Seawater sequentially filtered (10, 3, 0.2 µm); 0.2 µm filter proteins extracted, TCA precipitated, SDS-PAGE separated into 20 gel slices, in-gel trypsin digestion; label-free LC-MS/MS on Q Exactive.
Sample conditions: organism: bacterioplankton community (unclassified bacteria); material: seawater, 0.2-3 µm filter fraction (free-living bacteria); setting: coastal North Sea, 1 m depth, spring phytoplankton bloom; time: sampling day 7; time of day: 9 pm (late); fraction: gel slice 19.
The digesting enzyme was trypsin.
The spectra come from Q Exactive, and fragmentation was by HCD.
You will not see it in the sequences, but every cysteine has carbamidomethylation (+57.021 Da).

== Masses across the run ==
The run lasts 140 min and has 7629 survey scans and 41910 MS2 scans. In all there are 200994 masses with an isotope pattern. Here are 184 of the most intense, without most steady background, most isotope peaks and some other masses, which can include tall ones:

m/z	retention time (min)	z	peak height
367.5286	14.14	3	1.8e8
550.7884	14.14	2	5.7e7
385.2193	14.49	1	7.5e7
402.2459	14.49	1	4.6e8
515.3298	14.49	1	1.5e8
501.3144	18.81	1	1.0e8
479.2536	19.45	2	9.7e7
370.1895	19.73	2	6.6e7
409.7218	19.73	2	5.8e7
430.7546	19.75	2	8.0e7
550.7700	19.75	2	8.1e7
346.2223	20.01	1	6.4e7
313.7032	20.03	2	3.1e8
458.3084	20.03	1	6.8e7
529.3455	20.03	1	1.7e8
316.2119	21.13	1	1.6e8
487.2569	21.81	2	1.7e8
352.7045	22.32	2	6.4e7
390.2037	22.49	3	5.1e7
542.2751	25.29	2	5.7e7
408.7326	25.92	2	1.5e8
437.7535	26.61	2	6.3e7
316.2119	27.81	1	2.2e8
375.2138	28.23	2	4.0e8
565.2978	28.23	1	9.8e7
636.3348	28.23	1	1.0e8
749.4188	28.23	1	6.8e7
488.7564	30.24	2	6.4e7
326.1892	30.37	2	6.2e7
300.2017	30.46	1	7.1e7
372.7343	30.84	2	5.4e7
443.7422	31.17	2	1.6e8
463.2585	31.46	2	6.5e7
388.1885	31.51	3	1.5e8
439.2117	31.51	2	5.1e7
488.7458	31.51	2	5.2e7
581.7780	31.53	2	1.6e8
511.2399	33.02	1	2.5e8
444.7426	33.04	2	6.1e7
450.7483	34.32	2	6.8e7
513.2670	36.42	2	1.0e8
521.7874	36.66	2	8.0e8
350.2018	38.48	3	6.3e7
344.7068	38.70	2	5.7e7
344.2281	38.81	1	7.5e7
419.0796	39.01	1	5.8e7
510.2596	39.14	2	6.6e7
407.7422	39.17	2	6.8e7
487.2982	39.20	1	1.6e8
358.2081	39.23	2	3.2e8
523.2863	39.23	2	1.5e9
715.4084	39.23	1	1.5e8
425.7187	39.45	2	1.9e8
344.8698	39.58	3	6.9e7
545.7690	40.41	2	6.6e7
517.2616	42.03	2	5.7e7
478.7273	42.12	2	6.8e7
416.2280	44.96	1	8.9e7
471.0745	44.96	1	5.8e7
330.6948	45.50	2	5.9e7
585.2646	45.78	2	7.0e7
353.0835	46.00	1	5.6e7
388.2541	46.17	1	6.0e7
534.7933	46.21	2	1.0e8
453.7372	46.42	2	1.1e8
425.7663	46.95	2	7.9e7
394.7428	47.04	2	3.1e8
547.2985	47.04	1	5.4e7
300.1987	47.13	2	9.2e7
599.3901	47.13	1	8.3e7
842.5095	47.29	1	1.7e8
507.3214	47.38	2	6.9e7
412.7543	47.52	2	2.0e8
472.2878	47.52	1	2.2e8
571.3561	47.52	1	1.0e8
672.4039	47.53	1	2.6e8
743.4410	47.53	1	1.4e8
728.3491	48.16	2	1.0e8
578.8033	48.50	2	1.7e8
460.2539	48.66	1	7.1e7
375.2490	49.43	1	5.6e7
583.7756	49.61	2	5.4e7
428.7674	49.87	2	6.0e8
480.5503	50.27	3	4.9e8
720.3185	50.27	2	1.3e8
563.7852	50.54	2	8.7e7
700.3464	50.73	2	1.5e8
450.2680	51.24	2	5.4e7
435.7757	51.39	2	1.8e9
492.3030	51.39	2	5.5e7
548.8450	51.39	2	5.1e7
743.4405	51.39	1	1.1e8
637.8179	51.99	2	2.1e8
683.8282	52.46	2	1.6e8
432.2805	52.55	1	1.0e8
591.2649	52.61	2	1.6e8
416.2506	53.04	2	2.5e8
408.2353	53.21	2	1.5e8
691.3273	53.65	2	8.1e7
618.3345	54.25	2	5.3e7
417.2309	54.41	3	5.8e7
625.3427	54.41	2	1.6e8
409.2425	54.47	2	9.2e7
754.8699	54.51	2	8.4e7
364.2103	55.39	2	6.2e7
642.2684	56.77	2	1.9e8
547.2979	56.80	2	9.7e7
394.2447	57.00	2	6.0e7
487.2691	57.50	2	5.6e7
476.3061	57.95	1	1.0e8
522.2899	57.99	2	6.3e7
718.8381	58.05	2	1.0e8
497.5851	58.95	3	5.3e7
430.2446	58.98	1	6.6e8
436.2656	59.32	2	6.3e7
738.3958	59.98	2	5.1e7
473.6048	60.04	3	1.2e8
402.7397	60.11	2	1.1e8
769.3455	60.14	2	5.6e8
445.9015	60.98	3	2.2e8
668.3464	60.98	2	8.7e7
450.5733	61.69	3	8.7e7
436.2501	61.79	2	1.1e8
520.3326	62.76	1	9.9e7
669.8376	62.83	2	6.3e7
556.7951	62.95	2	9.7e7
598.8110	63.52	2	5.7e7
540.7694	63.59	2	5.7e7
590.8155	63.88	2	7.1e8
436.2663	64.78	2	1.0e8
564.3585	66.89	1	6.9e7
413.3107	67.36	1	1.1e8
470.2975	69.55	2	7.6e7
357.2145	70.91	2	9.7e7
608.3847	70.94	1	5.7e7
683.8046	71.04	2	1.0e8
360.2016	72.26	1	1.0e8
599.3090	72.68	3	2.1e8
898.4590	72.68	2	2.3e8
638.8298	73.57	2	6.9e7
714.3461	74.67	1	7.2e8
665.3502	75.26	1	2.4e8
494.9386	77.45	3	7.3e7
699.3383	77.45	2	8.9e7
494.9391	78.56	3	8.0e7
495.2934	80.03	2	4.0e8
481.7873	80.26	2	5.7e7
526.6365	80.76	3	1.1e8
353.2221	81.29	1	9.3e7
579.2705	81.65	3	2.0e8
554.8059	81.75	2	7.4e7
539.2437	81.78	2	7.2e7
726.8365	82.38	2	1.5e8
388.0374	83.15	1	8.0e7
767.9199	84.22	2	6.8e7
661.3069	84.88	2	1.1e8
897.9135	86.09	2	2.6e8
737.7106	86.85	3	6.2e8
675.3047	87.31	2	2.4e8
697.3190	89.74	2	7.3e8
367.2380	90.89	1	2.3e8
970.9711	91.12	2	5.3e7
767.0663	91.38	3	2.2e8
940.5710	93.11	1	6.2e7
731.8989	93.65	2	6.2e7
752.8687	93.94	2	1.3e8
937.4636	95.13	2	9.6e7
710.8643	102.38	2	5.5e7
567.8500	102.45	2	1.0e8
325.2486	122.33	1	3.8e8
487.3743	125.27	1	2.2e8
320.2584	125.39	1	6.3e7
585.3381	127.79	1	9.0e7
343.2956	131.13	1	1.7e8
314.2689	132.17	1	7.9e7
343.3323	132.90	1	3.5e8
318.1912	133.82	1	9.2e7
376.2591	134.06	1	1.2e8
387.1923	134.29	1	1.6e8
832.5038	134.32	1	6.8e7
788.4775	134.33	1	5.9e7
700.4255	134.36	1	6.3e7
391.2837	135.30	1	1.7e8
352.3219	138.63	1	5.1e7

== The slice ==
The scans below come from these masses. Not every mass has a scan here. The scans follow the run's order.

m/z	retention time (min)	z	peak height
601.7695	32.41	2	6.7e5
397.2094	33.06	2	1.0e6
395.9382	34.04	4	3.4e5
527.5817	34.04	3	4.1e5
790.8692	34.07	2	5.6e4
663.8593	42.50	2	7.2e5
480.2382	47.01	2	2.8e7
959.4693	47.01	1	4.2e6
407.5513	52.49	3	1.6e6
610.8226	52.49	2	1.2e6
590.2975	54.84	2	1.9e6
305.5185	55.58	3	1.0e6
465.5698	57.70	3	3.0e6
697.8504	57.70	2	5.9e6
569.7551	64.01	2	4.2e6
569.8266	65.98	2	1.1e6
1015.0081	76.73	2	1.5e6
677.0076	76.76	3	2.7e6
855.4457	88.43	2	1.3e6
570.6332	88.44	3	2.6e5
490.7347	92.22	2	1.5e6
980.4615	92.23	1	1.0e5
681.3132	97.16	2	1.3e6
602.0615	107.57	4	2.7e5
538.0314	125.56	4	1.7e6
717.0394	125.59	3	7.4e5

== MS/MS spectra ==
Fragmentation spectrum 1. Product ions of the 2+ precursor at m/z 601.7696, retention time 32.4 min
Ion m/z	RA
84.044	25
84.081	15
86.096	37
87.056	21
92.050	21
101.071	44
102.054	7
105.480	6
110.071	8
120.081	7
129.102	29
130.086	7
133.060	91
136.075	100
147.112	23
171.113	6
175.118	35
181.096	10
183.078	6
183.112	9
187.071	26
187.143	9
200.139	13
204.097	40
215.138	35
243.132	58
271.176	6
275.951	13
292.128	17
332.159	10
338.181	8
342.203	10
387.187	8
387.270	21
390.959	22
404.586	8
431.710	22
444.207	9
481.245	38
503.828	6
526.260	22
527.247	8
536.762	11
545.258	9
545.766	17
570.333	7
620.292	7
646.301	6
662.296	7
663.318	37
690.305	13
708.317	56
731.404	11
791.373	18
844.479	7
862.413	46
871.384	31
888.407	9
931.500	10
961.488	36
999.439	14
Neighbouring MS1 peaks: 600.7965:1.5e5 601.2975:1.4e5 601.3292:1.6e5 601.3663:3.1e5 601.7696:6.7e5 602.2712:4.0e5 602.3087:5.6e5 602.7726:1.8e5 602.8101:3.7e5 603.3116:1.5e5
Proposed peptide: KAEDTYYQAN
Reliability: 99%
Peak identities:
* 84.044 = immonium E-H2O
* 84.081 = immonium K-NH3
* 87.056 = immonium N
* 101.071 = immonium Q
* 102.054 = immonium E
* 133.060 = y1
* 136.075 = immonium Y
* 183.112 = b2-NH3
* 187.071 = y2-NH3
* 200.139 = b2
* 204.097 = y2
* 332.159 = y3
* 444.207 = b4
* 527.247 = b5-H2O
* 545.258 = b5
* 690.305 = b6-H2O
* 708.317 = b6
* 871.384 = b7
* 999.439 = b8

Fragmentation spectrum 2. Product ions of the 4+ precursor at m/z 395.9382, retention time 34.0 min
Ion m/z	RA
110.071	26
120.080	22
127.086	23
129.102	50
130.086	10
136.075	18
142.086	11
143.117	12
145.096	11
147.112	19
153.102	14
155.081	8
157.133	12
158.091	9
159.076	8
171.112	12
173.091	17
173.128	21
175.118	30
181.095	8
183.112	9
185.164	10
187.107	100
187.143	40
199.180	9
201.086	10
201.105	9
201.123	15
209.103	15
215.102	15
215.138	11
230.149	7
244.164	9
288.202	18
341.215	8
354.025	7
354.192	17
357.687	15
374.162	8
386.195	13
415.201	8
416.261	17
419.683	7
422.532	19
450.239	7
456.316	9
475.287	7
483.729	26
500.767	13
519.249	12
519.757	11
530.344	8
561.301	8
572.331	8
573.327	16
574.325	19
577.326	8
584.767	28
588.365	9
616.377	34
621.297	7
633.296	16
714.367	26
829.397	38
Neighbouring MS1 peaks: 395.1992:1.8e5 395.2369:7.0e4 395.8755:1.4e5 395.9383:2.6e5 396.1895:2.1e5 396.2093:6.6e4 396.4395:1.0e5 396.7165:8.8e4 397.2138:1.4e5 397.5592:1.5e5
Proposed peptide: DVTPMAHN(+0.98)GCRPPK
Reliability: 99%
Peak identities:
* 110.071 = immonium H
* 129.102 = y1-H2O
* 130.086 = y1-NH3
* 147.112 = y1
* 171.112 = y3^2
* 187.107 = a2
* 215.102 = b2
* 244.164 = y2
* 341.215 = y3
* 357.687 = y6^2
* 415.201 = y7^2
* 422.532 = y11^3
* 483.729 = y8^2
* 519.249 = y9^2
* 584.767 = y10^2
* 633.296 = y11^2
* 714.367 = y6
* 829.397 = y7

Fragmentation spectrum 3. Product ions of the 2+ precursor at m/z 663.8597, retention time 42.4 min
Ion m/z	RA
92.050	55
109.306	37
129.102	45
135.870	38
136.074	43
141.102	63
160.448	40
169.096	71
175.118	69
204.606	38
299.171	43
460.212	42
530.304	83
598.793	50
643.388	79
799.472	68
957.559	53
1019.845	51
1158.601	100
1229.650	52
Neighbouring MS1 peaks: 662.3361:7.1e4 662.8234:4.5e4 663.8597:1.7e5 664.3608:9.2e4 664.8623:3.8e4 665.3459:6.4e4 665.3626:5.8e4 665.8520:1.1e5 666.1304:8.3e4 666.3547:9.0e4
Proposed peptide: PASNGTGVIAGGAVR
Reliability: 99%
Peak identities:
* 141.102 = a2
* 169.096 = b2
* 175.118 = y1
* 299.171 = internal-IAGG
* 530.304 = y6
* 643.388 = y7
* 799.472 = y9
* 957.559 = y11
* 1158.601 = y13
* 1229.650 = y14

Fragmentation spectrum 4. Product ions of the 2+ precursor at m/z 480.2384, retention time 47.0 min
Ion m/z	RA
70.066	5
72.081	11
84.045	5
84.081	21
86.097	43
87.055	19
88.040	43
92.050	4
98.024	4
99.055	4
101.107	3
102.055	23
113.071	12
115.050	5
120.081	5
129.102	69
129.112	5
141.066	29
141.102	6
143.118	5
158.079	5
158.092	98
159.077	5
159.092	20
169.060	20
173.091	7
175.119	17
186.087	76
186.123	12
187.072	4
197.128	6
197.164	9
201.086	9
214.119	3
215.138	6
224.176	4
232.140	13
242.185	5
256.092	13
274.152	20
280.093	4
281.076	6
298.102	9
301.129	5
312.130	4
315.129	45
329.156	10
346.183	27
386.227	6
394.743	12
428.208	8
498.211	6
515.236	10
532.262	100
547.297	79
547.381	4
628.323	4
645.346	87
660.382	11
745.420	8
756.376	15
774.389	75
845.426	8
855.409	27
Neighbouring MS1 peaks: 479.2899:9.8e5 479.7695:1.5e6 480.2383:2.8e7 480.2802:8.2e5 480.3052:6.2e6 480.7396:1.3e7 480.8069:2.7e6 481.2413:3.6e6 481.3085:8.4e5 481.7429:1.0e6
Proposed peptide: NAEIWNGR
Reliability: 99%
Peak identities:
* 84.045 = immonium E-H2O
* 86.097 = immonium L/I
* 87.055 = a1
* 102.055 = immonium E
* 129.112 = immonium R
* 158.092 = a2
* 159.092 = immonium W
* 169.060 = b2-NH3
* 173.091 = internal-AE-CO
* 175.119 = y1
* 186.087 = b2
* 201.086 = internal-AE
* 232.140 = y2
* 298.102 = b3-NH3
* 301.129 = internal-WN
* 315.129 = b3
* 329.156 = y3-NH3
* 346.183 = y3
* 515.236 = y4-NH3
* 532.262 = y4
* 628.323 = y5-NH3
* 645.346 = y5
* 756.376 = y6-H2O
* 774.389 = y6
* 845.426 = y7

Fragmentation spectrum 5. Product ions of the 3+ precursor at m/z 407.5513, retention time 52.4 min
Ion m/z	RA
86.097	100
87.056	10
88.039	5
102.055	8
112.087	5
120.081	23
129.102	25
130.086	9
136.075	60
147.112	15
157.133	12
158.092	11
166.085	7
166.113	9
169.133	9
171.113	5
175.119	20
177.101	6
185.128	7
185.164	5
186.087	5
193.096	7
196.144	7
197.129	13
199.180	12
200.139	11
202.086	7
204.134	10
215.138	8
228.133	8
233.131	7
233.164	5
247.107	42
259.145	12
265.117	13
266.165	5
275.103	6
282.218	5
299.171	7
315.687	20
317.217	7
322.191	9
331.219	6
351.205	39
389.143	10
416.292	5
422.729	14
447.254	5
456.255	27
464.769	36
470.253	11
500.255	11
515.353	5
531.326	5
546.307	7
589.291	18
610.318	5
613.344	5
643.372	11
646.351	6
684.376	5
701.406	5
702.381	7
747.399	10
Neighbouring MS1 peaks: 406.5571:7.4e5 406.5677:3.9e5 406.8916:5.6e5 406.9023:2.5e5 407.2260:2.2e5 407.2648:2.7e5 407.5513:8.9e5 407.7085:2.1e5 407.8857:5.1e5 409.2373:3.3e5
Proposed peptide: EYNIALGERR
Reliability: 99%
Peak identities:
* 86.097 = immonium L/I
* 87.056 = immonium N
* 102.055 = a1
* 112.087 = immonium R-NH3
* 136.075 = immonium Y
* 157.133 = internal-IA-CO
* 158.092 = y1-NH3
* 166.113 = y2^2
* 171.113 = internal-LG
* 175.119 = y1
* 185.128 = internal-IA
* 200.139 = internal-NI-CO
* 228.133 = internal-NI
* 259.145 = y4^2
* 265.117 = a2
* 275.103 = b2-H2O
* 299.171 = internal-NIA
* 315.687 = y5^2
* 331.219 = y2
* 351.205 = y6^2
* 389.143 = b3-H2O
* 456.255 = y8-NH3^2
* 464.769 = y8^2
* 500.255 = y4-NH3
* 613.344 = y5-NH3
* 684.376 = y6-NH3
* 701.406 = y6

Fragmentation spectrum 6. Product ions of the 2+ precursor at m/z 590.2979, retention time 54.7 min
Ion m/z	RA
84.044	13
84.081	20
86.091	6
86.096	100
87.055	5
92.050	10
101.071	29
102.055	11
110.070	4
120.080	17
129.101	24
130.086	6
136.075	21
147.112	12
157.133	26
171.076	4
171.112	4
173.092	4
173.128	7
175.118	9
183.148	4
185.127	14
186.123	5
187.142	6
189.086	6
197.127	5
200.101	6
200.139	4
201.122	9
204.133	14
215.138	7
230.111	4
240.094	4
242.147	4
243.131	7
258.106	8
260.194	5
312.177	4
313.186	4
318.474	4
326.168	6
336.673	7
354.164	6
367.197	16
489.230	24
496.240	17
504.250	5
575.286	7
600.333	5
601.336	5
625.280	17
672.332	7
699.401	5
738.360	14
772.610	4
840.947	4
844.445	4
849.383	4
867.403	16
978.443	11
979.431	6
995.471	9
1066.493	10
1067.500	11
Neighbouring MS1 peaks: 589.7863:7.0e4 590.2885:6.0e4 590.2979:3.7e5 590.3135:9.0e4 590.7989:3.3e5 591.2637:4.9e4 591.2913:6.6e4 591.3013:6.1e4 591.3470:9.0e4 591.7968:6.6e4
Proposed peptide: LAQELEEYGK
Reliability: 99%
Peak identities:
* 84.044 = immonium E-H2O
* 84.081 = immonium K-NH3
* 86.096 = immonium L/I
* 101.071 = immonium Q
* 102.055 = immonium E
* 129.101 = y1-H2O
* 130.086 = y1-NH3
* 136.075 = immonium Y
* 147.112 = y1
* 157.133 = a2
* 185.127 = b2
* 186.123 = y2-H2O
* 200.101 = internal-AQ
* 204.133 = y2
* 215.138 = internal-EL-CO
* 230.111 = internal-QE-CO
* 243.131 = internal-EL
* 258.106 = internal-QE
* 313.186 = b3
* 367.197 = y3
* 489.230 = y8-H2O^2
* 496.240 = y4
* 625.280 = y5
* 738.360 = y6
* 867.403 = y7
* 978.443 = y8-NH3
* 995.471 = y8
* 1066.493 = y9
* 1067.500 = y9 isotope

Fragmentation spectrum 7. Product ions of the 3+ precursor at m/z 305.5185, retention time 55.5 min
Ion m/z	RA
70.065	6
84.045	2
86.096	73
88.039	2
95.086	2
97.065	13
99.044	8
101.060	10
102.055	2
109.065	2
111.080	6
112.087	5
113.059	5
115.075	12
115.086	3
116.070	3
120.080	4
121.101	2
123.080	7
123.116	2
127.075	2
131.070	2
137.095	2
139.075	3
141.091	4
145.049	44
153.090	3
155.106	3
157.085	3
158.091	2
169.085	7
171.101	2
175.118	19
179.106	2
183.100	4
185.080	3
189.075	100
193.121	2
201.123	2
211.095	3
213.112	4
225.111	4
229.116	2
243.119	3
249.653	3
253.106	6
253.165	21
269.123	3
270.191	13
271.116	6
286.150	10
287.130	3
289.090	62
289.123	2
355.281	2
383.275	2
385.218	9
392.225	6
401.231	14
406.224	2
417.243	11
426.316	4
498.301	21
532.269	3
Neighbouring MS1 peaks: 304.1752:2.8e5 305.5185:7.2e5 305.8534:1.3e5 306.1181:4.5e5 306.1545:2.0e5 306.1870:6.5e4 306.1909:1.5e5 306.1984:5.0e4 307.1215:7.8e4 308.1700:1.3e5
Proposed peptide: not identified

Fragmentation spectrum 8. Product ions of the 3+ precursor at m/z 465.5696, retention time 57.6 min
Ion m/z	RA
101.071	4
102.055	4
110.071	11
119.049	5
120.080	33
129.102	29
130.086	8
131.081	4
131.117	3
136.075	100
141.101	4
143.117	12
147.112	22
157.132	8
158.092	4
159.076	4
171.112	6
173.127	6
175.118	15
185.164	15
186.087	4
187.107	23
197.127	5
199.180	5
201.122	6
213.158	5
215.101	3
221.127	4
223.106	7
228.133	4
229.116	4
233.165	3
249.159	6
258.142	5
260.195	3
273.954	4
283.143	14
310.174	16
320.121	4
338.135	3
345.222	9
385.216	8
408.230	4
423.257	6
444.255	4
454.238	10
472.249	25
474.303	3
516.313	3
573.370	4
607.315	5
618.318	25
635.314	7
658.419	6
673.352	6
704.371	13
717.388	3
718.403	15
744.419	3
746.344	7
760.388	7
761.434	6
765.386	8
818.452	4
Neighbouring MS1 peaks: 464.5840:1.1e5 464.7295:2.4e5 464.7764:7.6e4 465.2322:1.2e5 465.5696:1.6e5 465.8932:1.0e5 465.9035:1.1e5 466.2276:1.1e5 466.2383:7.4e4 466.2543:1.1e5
Proposed peptide: RVESYSSYIYK
Reliability: 99%
Peak identities:
* 102.055 = immonium E
* 120.080 = b2-NH3^2
* 129.102 = y1-H2O
* 130.086 = y1-NH3
* 136.075 = immonium Y
* 147.112 = y1
* 201.122 = internal-VE-CO
* 229.116 = internal-VE
* 310.174 = y2
* 320.121 = internal-SYS-H2O
* 338.135 = internal-SYS
* 385.216 = b3
* 423.257 = y3
* 444.255 = a4
* 454.238 = b4-H2O
* 472.249 = b4
* 607.315 = a5
* 635.314 = b5
* 673.352 = y5
* 760.388 = y6

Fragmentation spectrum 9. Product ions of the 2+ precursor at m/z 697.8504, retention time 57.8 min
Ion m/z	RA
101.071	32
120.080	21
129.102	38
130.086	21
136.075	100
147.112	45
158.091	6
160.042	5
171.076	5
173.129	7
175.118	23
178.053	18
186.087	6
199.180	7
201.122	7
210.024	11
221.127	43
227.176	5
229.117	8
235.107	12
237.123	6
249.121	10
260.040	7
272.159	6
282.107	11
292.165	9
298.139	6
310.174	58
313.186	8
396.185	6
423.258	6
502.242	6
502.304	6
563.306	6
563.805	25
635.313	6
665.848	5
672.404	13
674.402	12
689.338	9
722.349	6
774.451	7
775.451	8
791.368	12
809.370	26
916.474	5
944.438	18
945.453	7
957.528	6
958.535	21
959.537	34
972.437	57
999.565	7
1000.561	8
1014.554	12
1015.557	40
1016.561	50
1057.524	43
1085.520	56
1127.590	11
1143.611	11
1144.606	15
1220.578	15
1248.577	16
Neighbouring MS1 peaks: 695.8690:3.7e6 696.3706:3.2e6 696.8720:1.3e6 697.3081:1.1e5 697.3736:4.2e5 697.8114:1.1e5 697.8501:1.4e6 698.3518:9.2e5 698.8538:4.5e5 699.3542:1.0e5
Same neutral mass as scan 8, in a different charge state and at about the same time. Shared peaks include that scan's b5, y1, y2 and y3.
Proposed peptide: RVESYSSYIYK
Reliability: 99%
Peak identities:
* 129.102 = y1-H2O
* 130.086 = y1-NH3
* 136.075 = immonium Y
* 147.112 = y1
* 292.165 = y2-H2O
* 310.174 = y2
* 396.185 = b7-H2O^2
* 423.258 = y3
* 635.313 = b5
* 689.338 = precursor-NH3^2
* 722.349 = b6
* 791.368 = b7-H2O
* 809.370 = b7
* 944.438 = a8
* 972.437 = b8
* 1057.524 = a9
* 1085.520 = b9
* 1220.578 = y10-H2O
* 1248.577 = b10

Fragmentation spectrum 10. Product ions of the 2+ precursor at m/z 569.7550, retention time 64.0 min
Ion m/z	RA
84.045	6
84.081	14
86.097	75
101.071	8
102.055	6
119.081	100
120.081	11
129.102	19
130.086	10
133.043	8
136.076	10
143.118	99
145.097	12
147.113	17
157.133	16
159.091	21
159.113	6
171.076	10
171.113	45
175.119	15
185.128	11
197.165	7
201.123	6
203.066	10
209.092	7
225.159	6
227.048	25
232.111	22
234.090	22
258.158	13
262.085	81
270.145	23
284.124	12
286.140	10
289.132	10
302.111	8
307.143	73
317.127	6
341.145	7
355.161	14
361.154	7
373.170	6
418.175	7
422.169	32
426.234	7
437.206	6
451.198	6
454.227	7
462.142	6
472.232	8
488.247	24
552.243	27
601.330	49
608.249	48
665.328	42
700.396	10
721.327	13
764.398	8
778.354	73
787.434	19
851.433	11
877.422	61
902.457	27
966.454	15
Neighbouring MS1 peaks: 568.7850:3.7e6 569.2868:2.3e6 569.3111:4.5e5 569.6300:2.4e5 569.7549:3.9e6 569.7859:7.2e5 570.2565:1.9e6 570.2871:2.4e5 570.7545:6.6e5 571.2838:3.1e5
Proposed peptide: TCVGIWN(+0.98)CK
Reliability: 99%
Peak identities:
* 84.081 = immonium K-NH3
* 86.097 = immonium L/I
* 129.102 = y1-H2O
* 130.086 = y1-NH3
* 133.043 = immonium C(cam)
* 147.113 = y1
* 159.091 = immonium W
* 234.090 = a2
* 262.085 = b2
* 289.132 = y2-H2O
* 307.143 = y2
* 317.127 = internal-CVG
* 361.154 = b3
* 418.175 = b4
* 422.169 = y3
* 462.142 = internal-WN(+0.98)C
* 608.249 = y4
* 721.327 = y5
* 778.354 = y6
* 877.422 = y7

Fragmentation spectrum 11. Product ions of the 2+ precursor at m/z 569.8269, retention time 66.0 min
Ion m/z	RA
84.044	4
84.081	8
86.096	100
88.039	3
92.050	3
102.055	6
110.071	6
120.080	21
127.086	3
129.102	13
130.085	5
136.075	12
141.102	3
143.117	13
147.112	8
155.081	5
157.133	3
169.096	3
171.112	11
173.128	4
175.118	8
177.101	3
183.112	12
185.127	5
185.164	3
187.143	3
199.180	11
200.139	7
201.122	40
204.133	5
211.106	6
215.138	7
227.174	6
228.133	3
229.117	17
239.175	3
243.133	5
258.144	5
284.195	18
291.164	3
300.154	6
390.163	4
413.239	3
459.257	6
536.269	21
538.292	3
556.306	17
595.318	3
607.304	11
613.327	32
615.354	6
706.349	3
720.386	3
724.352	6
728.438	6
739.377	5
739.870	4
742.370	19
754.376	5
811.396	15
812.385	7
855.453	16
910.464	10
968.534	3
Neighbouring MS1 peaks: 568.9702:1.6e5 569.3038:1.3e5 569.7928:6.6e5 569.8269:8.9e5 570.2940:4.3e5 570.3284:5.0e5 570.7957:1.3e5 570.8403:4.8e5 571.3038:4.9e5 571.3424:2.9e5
Proposed peptide: GLILEGPPGTGK
Reliability: 98%
Peak identities:
* 84.044 = immonium E-H2O
* 84.081 = immonium K-NH3
* 86.096 = immonium L/I
* 102.055 = immonium E
* 127.086 = internal-GP-CO
* 129.102 = y1-H2O
* 130.085 = y1-NH3
* 143.117 = a2
* 147.112 = y1
* 155.081 = internal-GP
* 171.112 = b2
* 199.180 = internal-LI-CO
* 204.133 = y2
* 215.138 = internal-LE-CO
* 227.174 = internal-LI
* 243.133 = internal-LE
* 284.195 = b3
* 300.154 = internal-LEG
* 413.239 = internal-ILEG
* 459.257 = y5
* 538.292 = y6-H2O
* 556.306 = y6
* 595.318 = y7-H2O
* 613.327 = y7
* 724.352 = y8-H2O
* 742.370 = y8
* 855.453 = y9
* 968.534 = y10

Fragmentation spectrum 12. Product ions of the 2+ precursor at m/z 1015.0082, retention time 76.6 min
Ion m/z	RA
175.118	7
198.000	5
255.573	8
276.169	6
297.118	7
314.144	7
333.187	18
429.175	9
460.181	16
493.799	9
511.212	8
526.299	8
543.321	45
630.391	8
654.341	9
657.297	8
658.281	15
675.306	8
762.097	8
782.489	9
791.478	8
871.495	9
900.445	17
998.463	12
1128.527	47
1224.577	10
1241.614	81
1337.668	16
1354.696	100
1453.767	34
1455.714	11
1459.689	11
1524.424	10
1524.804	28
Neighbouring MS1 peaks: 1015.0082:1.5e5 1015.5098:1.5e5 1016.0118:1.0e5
Proposed peptide: FDGNAAVIINNNNEPLGTR
Reliability: 99%
Peak identities:
* 175.118 = y1
* 276.169 = y2
* 314.144 = internal-GNAA
* 333.187 = y3
* 526.299 = y5-NH3
* 543.321 = y5
* 657.297 = b7-H2O
* 658.281 = b7-NH3
* 675.306 = b7
* 900.445 = y8
* 1128.527 = y10
* 1224.577 = y11-NH3
* 1241.614 = y11
* 1337.668 = y12-NH3
* 1354.696 = y12
* 1453.767 = y13
* 1524.804 = y14

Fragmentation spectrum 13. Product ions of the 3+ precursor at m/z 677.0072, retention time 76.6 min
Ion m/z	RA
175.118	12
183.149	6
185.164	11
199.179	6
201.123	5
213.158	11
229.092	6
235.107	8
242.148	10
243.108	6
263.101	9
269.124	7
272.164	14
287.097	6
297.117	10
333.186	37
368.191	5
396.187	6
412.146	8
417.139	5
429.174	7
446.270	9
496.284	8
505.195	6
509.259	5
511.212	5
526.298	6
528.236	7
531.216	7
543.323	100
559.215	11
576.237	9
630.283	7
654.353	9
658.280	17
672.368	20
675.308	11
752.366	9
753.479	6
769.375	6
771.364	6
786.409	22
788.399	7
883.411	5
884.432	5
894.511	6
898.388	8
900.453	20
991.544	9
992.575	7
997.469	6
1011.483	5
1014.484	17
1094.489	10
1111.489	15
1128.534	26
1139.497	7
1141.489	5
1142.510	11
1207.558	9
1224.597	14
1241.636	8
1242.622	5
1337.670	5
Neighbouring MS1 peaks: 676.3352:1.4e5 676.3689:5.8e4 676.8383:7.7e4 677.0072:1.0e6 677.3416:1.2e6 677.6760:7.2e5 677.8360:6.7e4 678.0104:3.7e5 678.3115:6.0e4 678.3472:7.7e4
The same neutral mass as scan 12, at another charge and at about the same time. The peaks in common include scan 12's b7, y1, y3, y5, y8, y10 and y11.
Proposed peptide: FDGNAAVIINNNNEPLGTR
Reliability: 99%
Peak identities:
* 175.118 = y1
* 185.164 = internal-VI-CO
* 213.158 = internal-VI
* 229.092 = internal-NN
* 235.107 = a2
* 242.148 = internal-AAV
* 243.108 = internal-GNA
* 263.101 = b2
* 272.164 = y5^2
* 287.097 = internal-DGN
* 333.186 = y3
* 417.139 = b4-NH3
* 446.270 = y4
* 505.195 = b5
* 526.298 = y5-NH3
* 543.323 = y5
* 559.215 = b6-NH3
* 576.237 = b6
* 654.353 = y6-H2O
* 658.280 = b7-NH3
* 672.368 = y6
* 675.308 = b7
* 769.375 = y7-NH3
* 771.364 = b8-NH3
* 786.409 = y7
* 788.399 = b8
* 883.411 = y8-NH3
* 900.453 = y8
* 997.469 = y9-NH3
* 1014.484 = y9
* 1128.534 = y10
* 1224.597 = y11-NH3
* 1241.636 = y11
* 1337.670 = y12-NH3

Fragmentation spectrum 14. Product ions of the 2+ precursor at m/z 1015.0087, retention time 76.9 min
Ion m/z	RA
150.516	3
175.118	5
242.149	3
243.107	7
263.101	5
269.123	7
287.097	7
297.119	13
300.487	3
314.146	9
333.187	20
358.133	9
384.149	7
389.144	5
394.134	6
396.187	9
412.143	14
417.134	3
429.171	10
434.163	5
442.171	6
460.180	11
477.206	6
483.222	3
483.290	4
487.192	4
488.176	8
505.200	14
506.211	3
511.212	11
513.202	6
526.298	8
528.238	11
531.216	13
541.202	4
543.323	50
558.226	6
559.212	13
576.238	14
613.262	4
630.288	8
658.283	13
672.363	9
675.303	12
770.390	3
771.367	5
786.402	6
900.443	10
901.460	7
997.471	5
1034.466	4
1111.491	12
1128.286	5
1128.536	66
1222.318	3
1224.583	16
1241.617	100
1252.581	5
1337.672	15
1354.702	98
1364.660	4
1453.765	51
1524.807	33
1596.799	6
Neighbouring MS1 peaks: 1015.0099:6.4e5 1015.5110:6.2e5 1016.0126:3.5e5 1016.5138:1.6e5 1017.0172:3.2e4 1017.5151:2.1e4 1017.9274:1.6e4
Same precursor as scan 12 and at about the same time. The peaks in common include that scan's y3, y5, y8, y10, y11, y12, y13 and y14.
Proposed peptide: FDGNAAVIINNNNEPLGTR
Reliability: 99%
Peak identities:
* 175.118 = y1
* 242.149 = internal-AAV
* 243.107 = internal-GNA
* 263.101 = b2
* 287.097 = internal-DGN
* 314.146 = internal-GNAA
* 333.187 = y3
* 358.133 = internal-NNE
* 417.134 = b4-NH3
* 434.163 = b4
* 477.206 = a5
* 487.192 = b5-H2O
* 488.176 = b5-NH3
* 505.200 = b5
* 526.298 = y5-NH3
* 543.323 = y5
* 558.226 = b6-H2O
* 559.212 = b6-NH3
* 576.238 = b6
* 658.283 = b7-NH3
* 672.363 = y6
* 675.303 = b7
* 770.390 = b8-H2O
* 771.367 = b8-NH3
* 786.402 = y7
* 900.443 = y8
* 901.460 = b9
* 997.471 = y9-NH3
* 1111.491 = y10-NH3
* 1128.536 = y10
* 1224.583 = y11-NH3
* 1241.617 = y11
* 1337.672 = y12-NH3
* 1354.702 = y12
* 1453.765 = y13
* 1524.807 = y14

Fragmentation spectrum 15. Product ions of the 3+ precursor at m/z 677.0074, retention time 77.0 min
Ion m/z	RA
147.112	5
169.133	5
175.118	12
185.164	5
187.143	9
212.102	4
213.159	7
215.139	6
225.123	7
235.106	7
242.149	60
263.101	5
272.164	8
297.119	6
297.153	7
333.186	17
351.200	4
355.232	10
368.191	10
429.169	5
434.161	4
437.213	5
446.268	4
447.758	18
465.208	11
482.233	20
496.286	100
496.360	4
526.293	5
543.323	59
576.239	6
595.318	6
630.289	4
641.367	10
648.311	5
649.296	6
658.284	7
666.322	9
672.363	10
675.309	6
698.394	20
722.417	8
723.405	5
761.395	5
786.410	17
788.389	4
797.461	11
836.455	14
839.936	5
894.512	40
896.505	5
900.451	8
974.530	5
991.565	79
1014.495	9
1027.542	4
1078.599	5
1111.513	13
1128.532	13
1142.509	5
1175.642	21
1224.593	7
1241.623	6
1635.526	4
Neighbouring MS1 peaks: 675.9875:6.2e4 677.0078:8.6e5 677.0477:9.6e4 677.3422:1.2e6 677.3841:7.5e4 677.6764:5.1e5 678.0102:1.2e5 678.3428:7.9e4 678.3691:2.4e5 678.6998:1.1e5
Same precursor as scan 13 and at about the same time. The peaks in common include that scan's y5, y5^2, y6, y7, y8, y9, y10 and y11.
Proposed peptide: FDGNAAVIINNNNEPLGTR
Reliability: 99%
Peak identities:
* 175.118 = y1
* 235.106 = a2
* 242.149 = internal-AAV
* 263.101 = b2
* 272.164 = y5^2
* 333.186 = y3
* 355.232 = internal-AAVI
* 434.161 = b4
* 446.268 = y4
* 526.293 = y5-NH3
* 543.323 = y5
* 576.239 = b6
* 658.284 = b7-NH3
* 672.363 = y6
* 675.309 = b7
* 786.410 = y7
* 788.389 = b8
* 900.451 = y8
* 1014.495 = y9
* 1111.513 = y10-NH3
* 1128.532 = y10
* 1224.593 = y11-NH3
* 1241.623 = y11

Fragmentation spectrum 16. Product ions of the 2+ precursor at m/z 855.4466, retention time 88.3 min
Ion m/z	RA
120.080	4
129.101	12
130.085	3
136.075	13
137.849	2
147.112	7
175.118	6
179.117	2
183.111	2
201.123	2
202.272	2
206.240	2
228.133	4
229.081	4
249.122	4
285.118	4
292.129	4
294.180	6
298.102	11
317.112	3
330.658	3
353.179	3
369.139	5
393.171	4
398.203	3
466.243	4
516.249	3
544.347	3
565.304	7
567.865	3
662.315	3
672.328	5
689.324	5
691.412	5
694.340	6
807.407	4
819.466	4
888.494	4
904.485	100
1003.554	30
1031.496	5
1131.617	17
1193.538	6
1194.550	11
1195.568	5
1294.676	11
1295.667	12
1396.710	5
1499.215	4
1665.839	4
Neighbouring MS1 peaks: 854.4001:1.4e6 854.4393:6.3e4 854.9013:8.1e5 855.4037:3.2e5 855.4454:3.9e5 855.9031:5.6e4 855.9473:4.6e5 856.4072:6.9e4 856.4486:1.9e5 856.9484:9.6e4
Proposed peptide: IGGSTYQVPIEVSGFR
Reliability: 99%
Peak identities:
* 120.080 = immonium F
* 136.075 = immonium Y
* 175.118 = y1
* 228.133 = b3
* 292.129 = internal-YQ
* 398.203 = b5-H2O
* 466.243 = y4
* 565.304 = y5
* 689.324 = b7-H2O
* 694.340 = y6
* 904.485 = y8
* 1003.554 = y9
* 1131.617 = y10
* 1294.676 = y11

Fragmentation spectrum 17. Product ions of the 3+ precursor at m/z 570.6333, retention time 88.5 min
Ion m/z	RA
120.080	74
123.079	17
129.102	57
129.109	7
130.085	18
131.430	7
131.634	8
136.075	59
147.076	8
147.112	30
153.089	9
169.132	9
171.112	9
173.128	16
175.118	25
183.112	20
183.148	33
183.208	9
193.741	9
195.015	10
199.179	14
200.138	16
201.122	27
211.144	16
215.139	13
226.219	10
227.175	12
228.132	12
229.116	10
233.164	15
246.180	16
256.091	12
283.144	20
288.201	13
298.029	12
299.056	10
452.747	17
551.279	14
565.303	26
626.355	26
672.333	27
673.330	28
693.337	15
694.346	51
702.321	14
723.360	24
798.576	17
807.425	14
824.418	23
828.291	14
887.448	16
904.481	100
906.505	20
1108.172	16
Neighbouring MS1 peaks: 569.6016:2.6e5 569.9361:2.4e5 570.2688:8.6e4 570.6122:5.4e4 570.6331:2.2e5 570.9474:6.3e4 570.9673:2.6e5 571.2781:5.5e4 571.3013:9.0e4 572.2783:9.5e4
The same neutral mass as scan 16, at another charge and at about the same time. Shared peaks include that scan's b3, y1, y5, y6 and y8.
Proposed peptide: IGGSTYQVPIEVSGFR
Reliability: 90%
Peak identities:
* 120.080 = immonium F
* 136.075 = immonium Y
* 171.112 = b2
* 175.118 = y1
* 200.138 = a3
* 228.132 = b3
* 452.747 = y8^2
* 565.303 = y5
* 694.346 = y6
* 807.425 = y7
* 887.448 = y8-NH3
* 904.481 = y8

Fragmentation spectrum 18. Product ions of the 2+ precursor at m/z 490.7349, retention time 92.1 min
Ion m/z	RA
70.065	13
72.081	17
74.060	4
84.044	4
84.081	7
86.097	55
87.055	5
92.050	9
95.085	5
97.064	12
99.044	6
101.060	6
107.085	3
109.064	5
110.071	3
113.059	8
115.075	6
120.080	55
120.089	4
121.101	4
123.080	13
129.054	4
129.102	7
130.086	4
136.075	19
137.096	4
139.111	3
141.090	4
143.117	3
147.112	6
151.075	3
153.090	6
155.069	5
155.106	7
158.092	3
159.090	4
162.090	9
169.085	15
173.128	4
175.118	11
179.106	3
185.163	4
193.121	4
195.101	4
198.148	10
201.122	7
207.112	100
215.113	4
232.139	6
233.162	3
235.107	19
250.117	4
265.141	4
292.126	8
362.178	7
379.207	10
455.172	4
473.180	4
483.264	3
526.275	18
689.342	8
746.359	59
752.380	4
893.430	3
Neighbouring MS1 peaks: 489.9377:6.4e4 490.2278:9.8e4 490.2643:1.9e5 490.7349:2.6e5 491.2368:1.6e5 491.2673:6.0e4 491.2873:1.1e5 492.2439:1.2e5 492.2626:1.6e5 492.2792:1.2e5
Proposed peptide: SFGYFFGR
Reliability: 99%
Peak identities:
* 120.080 = immonium F
* 136.075 = immonium Y
* 158.092 = y1-NH3
* 175.118 = y1
* 207.112 = a2
* 215.113 = y2-NH3
* 232.139 = y2
* 235.107 = b2
* 292.126 = b3
* 362.178 = y3-NH3
* 379.207 = y3
* 526.275 = y4
* 689.342 = y5
* 746.359 = y6
* 893.430 = y7

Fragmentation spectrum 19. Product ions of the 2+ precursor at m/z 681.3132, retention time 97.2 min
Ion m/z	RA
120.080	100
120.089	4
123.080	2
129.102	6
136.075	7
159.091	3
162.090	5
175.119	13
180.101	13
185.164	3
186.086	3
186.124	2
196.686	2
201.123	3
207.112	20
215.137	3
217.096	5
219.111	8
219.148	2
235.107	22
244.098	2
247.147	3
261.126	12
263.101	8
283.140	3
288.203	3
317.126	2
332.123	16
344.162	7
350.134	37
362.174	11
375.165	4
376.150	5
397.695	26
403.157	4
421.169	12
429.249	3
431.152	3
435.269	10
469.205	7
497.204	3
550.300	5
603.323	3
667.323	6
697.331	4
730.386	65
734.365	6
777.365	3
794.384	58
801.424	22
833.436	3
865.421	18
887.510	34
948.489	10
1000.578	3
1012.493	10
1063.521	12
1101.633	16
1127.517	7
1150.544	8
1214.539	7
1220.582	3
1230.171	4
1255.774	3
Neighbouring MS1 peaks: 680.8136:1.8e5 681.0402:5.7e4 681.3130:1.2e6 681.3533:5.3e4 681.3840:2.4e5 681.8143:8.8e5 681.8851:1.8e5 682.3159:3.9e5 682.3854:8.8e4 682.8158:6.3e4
Proposed peptide: FSDFAPM(+15.99)DFLR
Reliability: 99%
Peak identities:
* 120.080 = immonium F
* 175.119 = y1
* 207.112 = a2
* 217.096 = b2-H2O
* 219.111 = internal-FA
* 235.107 = b2
* 263.101 = internal-DF
* 288.203 = y2
* 332.123 = b3-H2O
* 350.134 = b3
* 397.695 = y6^2
* 421.169 = internal-SDFA
* 435.269 = y3
* 469.205 = a4
* 497.204 = b4
* 550.300 = y4
* 697.331 = y5
* 730.386 = y6-CH4SO
* 777.365 = y6-NH3
* 794.384 = y6
* 801.424 = y7-CH4SO
* 865.421 = y7
* 948.489 = y8-CH4SO
* 1012.493 = y8
* 1063.521 = y9-CH4SO
* 1127.517 = y9
* 1150.544 = y10-CH4SO
* 1214.539 = y10

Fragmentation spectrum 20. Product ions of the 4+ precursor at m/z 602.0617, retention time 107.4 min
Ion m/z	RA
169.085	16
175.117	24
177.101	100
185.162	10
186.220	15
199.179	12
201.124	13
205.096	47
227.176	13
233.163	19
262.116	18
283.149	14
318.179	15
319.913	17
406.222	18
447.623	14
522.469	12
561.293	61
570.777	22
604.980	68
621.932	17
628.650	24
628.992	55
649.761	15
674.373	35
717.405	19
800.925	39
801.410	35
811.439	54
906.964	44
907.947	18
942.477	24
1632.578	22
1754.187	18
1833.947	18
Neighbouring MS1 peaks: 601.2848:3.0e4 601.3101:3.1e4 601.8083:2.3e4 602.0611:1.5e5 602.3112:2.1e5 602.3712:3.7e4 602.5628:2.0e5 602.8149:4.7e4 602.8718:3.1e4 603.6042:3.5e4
Proposed peptide: GFGFIAPDGGSKDVFVHISAVER
Reliability: 90%
Peak identities:
* 175.117 = y1
* 177.101 = a2
* 201.124 = internal-IS
* 205.096 = b2
* 262.116 = b3
* 318.179 = internal-GFI
* 406.222 = y7^2
* 561.293 = y5
* 604.980 = y17^3
* 628.650 = y18^3
* 674.373 = y6
* 800.925 = y15^2
* 811.439 = y7
* 906.964 = y17^2
* 942.477 = y18^2

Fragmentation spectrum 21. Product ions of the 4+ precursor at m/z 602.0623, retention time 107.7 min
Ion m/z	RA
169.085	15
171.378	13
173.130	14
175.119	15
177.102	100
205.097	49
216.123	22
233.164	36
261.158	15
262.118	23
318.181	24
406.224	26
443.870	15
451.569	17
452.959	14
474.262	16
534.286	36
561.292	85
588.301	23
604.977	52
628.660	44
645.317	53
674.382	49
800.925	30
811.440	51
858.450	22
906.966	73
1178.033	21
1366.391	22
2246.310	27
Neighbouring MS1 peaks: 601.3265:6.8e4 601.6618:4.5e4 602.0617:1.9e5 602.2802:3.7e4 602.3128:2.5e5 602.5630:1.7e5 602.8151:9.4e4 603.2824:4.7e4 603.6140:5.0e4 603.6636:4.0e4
The same precursor as scan 20 and at about the same time. Shared peaks include scan 20's y5, y6, y7, y7^2, y15^2, y17^2, y17^3 and y18^3.
Proposed peptide: GFGFIAPDGGSKDVFVHISAVER
Reliability: 99%
Peak identities:
* 175.119 = y1
* 177.102 = a2
* 205.097 = b2
* 233.164 = internal-FI-CO
* 261.158 = internal-FI
* 262.118 = b3
* 318.181 = internal-GFI
* 406.224 = y7^2
* 474.262 = y4
* 534.286 = y15^3
* 561.292 = y5
* 604.977 = y17^3
* 628.660 = y18^3
* 674.382 = y6
* 800.925 = y15^2
* 811.440 = y7
* 906.966 = y17^2

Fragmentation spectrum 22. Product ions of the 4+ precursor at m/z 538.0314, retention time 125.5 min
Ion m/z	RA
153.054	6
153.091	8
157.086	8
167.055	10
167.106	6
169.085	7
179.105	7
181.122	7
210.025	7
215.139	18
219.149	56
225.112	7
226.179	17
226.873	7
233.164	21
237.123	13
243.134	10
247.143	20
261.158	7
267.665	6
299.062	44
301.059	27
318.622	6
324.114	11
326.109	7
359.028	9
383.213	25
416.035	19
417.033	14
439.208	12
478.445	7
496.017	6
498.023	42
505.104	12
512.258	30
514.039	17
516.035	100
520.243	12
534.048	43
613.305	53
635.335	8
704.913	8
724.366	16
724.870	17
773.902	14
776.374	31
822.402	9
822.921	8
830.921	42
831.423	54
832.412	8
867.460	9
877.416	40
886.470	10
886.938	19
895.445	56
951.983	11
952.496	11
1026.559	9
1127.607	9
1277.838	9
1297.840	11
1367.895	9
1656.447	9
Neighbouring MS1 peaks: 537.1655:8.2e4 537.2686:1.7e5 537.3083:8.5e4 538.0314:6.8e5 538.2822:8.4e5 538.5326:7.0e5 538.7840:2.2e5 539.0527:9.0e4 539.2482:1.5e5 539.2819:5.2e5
Proposed peptide: VFLENVIRDSVTYTEHAR
Reliability: 99%
Peak identities:
* 219.149 = a2
* 247.143 = b2
* 383.213 = y3
* 439.208 = y7^2
* 512.258 = y4
* 613.305 = y5
* 635.335 = b16^3
* 724.366 = y12^2
* 724.870 = y12^2 isotope
* 773.902 = y13^2
* 776.374 = y6
* 822.402 = y14-NH3^2
* 830.921 = y14^2
* 831.423 = y14^2 isotope
* 877.416 = y7
* 886.938 = y15-NH3^2
* 895.445 = y15^2
* 951.983 = y16^2
* 952.496 = b16^2

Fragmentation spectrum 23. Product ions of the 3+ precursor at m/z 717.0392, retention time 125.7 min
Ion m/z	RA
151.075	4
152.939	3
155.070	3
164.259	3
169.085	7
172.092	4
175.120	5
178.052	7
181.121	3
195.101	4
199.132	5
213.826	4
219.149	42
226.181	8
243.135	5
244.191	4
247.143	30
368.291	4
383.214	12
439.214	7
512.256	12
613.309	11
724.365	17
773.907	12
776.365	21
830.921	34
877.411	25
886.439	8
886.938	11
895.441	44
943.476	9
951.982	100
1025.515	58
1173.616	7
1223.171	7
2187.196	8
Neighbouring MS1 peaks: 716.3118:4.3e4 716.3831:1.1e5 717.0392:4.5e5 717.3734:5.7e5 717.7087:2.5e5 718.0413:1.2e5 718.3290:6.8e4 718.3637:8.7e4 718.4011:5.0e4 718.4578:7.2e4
The same neutral mass as scan 22, in a different charge state and at about the same time. The peaks in common include scan 22's y6, y7, y7^2, y12^2, y13^2, y14^2, y15^2 and y16^2.
Proposed peptide: VFLENVIRDSVTYTEHAR
Reliability: 99%
Peak identities:
* 175.120 = y1
* 219.149 = a2
* 243.135 = internal-LE
* 247.143 = b2
* 383.214 = y3
* 439.214 = y7^2
* 512.256 = y4
* 613.309 = y5
* 724.365 = y12^2
* 773.907 = y13^2
* 776.365 = y6
* 830.921 = y14^2
* 877.411 = y7
* 886.439 = y15-H2O^2
* 886.938 = y15-NH3^2
* 895.441 = y15^2
* 943.476 = b16-H2O^2
* 951.982 = y16^2
* 1025.515 = y17^2
* 1173.616 = b10

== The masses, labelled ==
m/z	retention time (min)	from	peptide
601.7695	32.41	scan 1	KAEDTYYQAN
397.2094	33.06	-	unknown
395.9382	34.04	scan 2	DVTPMAHN(+0.98)GCRPPK
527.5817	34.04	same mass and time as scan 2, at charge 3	DVTPMAHN(+0.98)GCRPPK
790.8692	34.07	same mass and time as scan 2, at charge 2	DVTPMAHN(+0.98)GCRPPK
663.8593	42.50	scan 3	PASNGTGVIAGGAVR
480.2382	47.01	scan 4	NAEIWNGR
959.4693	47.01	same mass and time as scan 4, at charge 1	NAEIWNGR
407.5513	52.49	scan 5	EYNIALGERR
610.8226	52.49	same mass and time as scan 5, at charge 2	EYNIALGERR
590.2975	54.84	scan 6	LAQELEEYGK
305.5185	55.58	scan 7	unknown
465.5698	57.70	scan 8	RVESYSSYIYK
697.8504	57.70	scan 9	RVESYSSYIYK
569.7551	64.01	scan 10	TCVGIWN(+0.98)CK
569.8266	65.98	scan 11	GLILEGPPGTGK
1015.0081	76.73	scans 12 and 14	FDGNAAVIINNNNEPLGTR
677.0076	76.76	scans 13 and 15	FDGNAAVIINNNNEPLGTR
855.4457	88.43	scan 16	IGGSTYQVPIEVSGFR
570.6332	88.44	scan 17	IGGSTYQVPIEVSGFR
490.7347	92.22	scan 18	SFGYFFGR
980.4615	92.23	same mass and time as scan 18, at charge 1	SFGYFFGR
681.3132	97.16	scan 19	FSDFAPM(+15.99)DFLR
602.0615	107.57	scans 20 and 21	GFGFIAPDGGSKDVFVHISAVER
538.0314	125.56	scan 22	VFLENVIRDSVTYTEHAR
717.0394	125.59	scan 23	VFLENVIRDSVTYTEHAR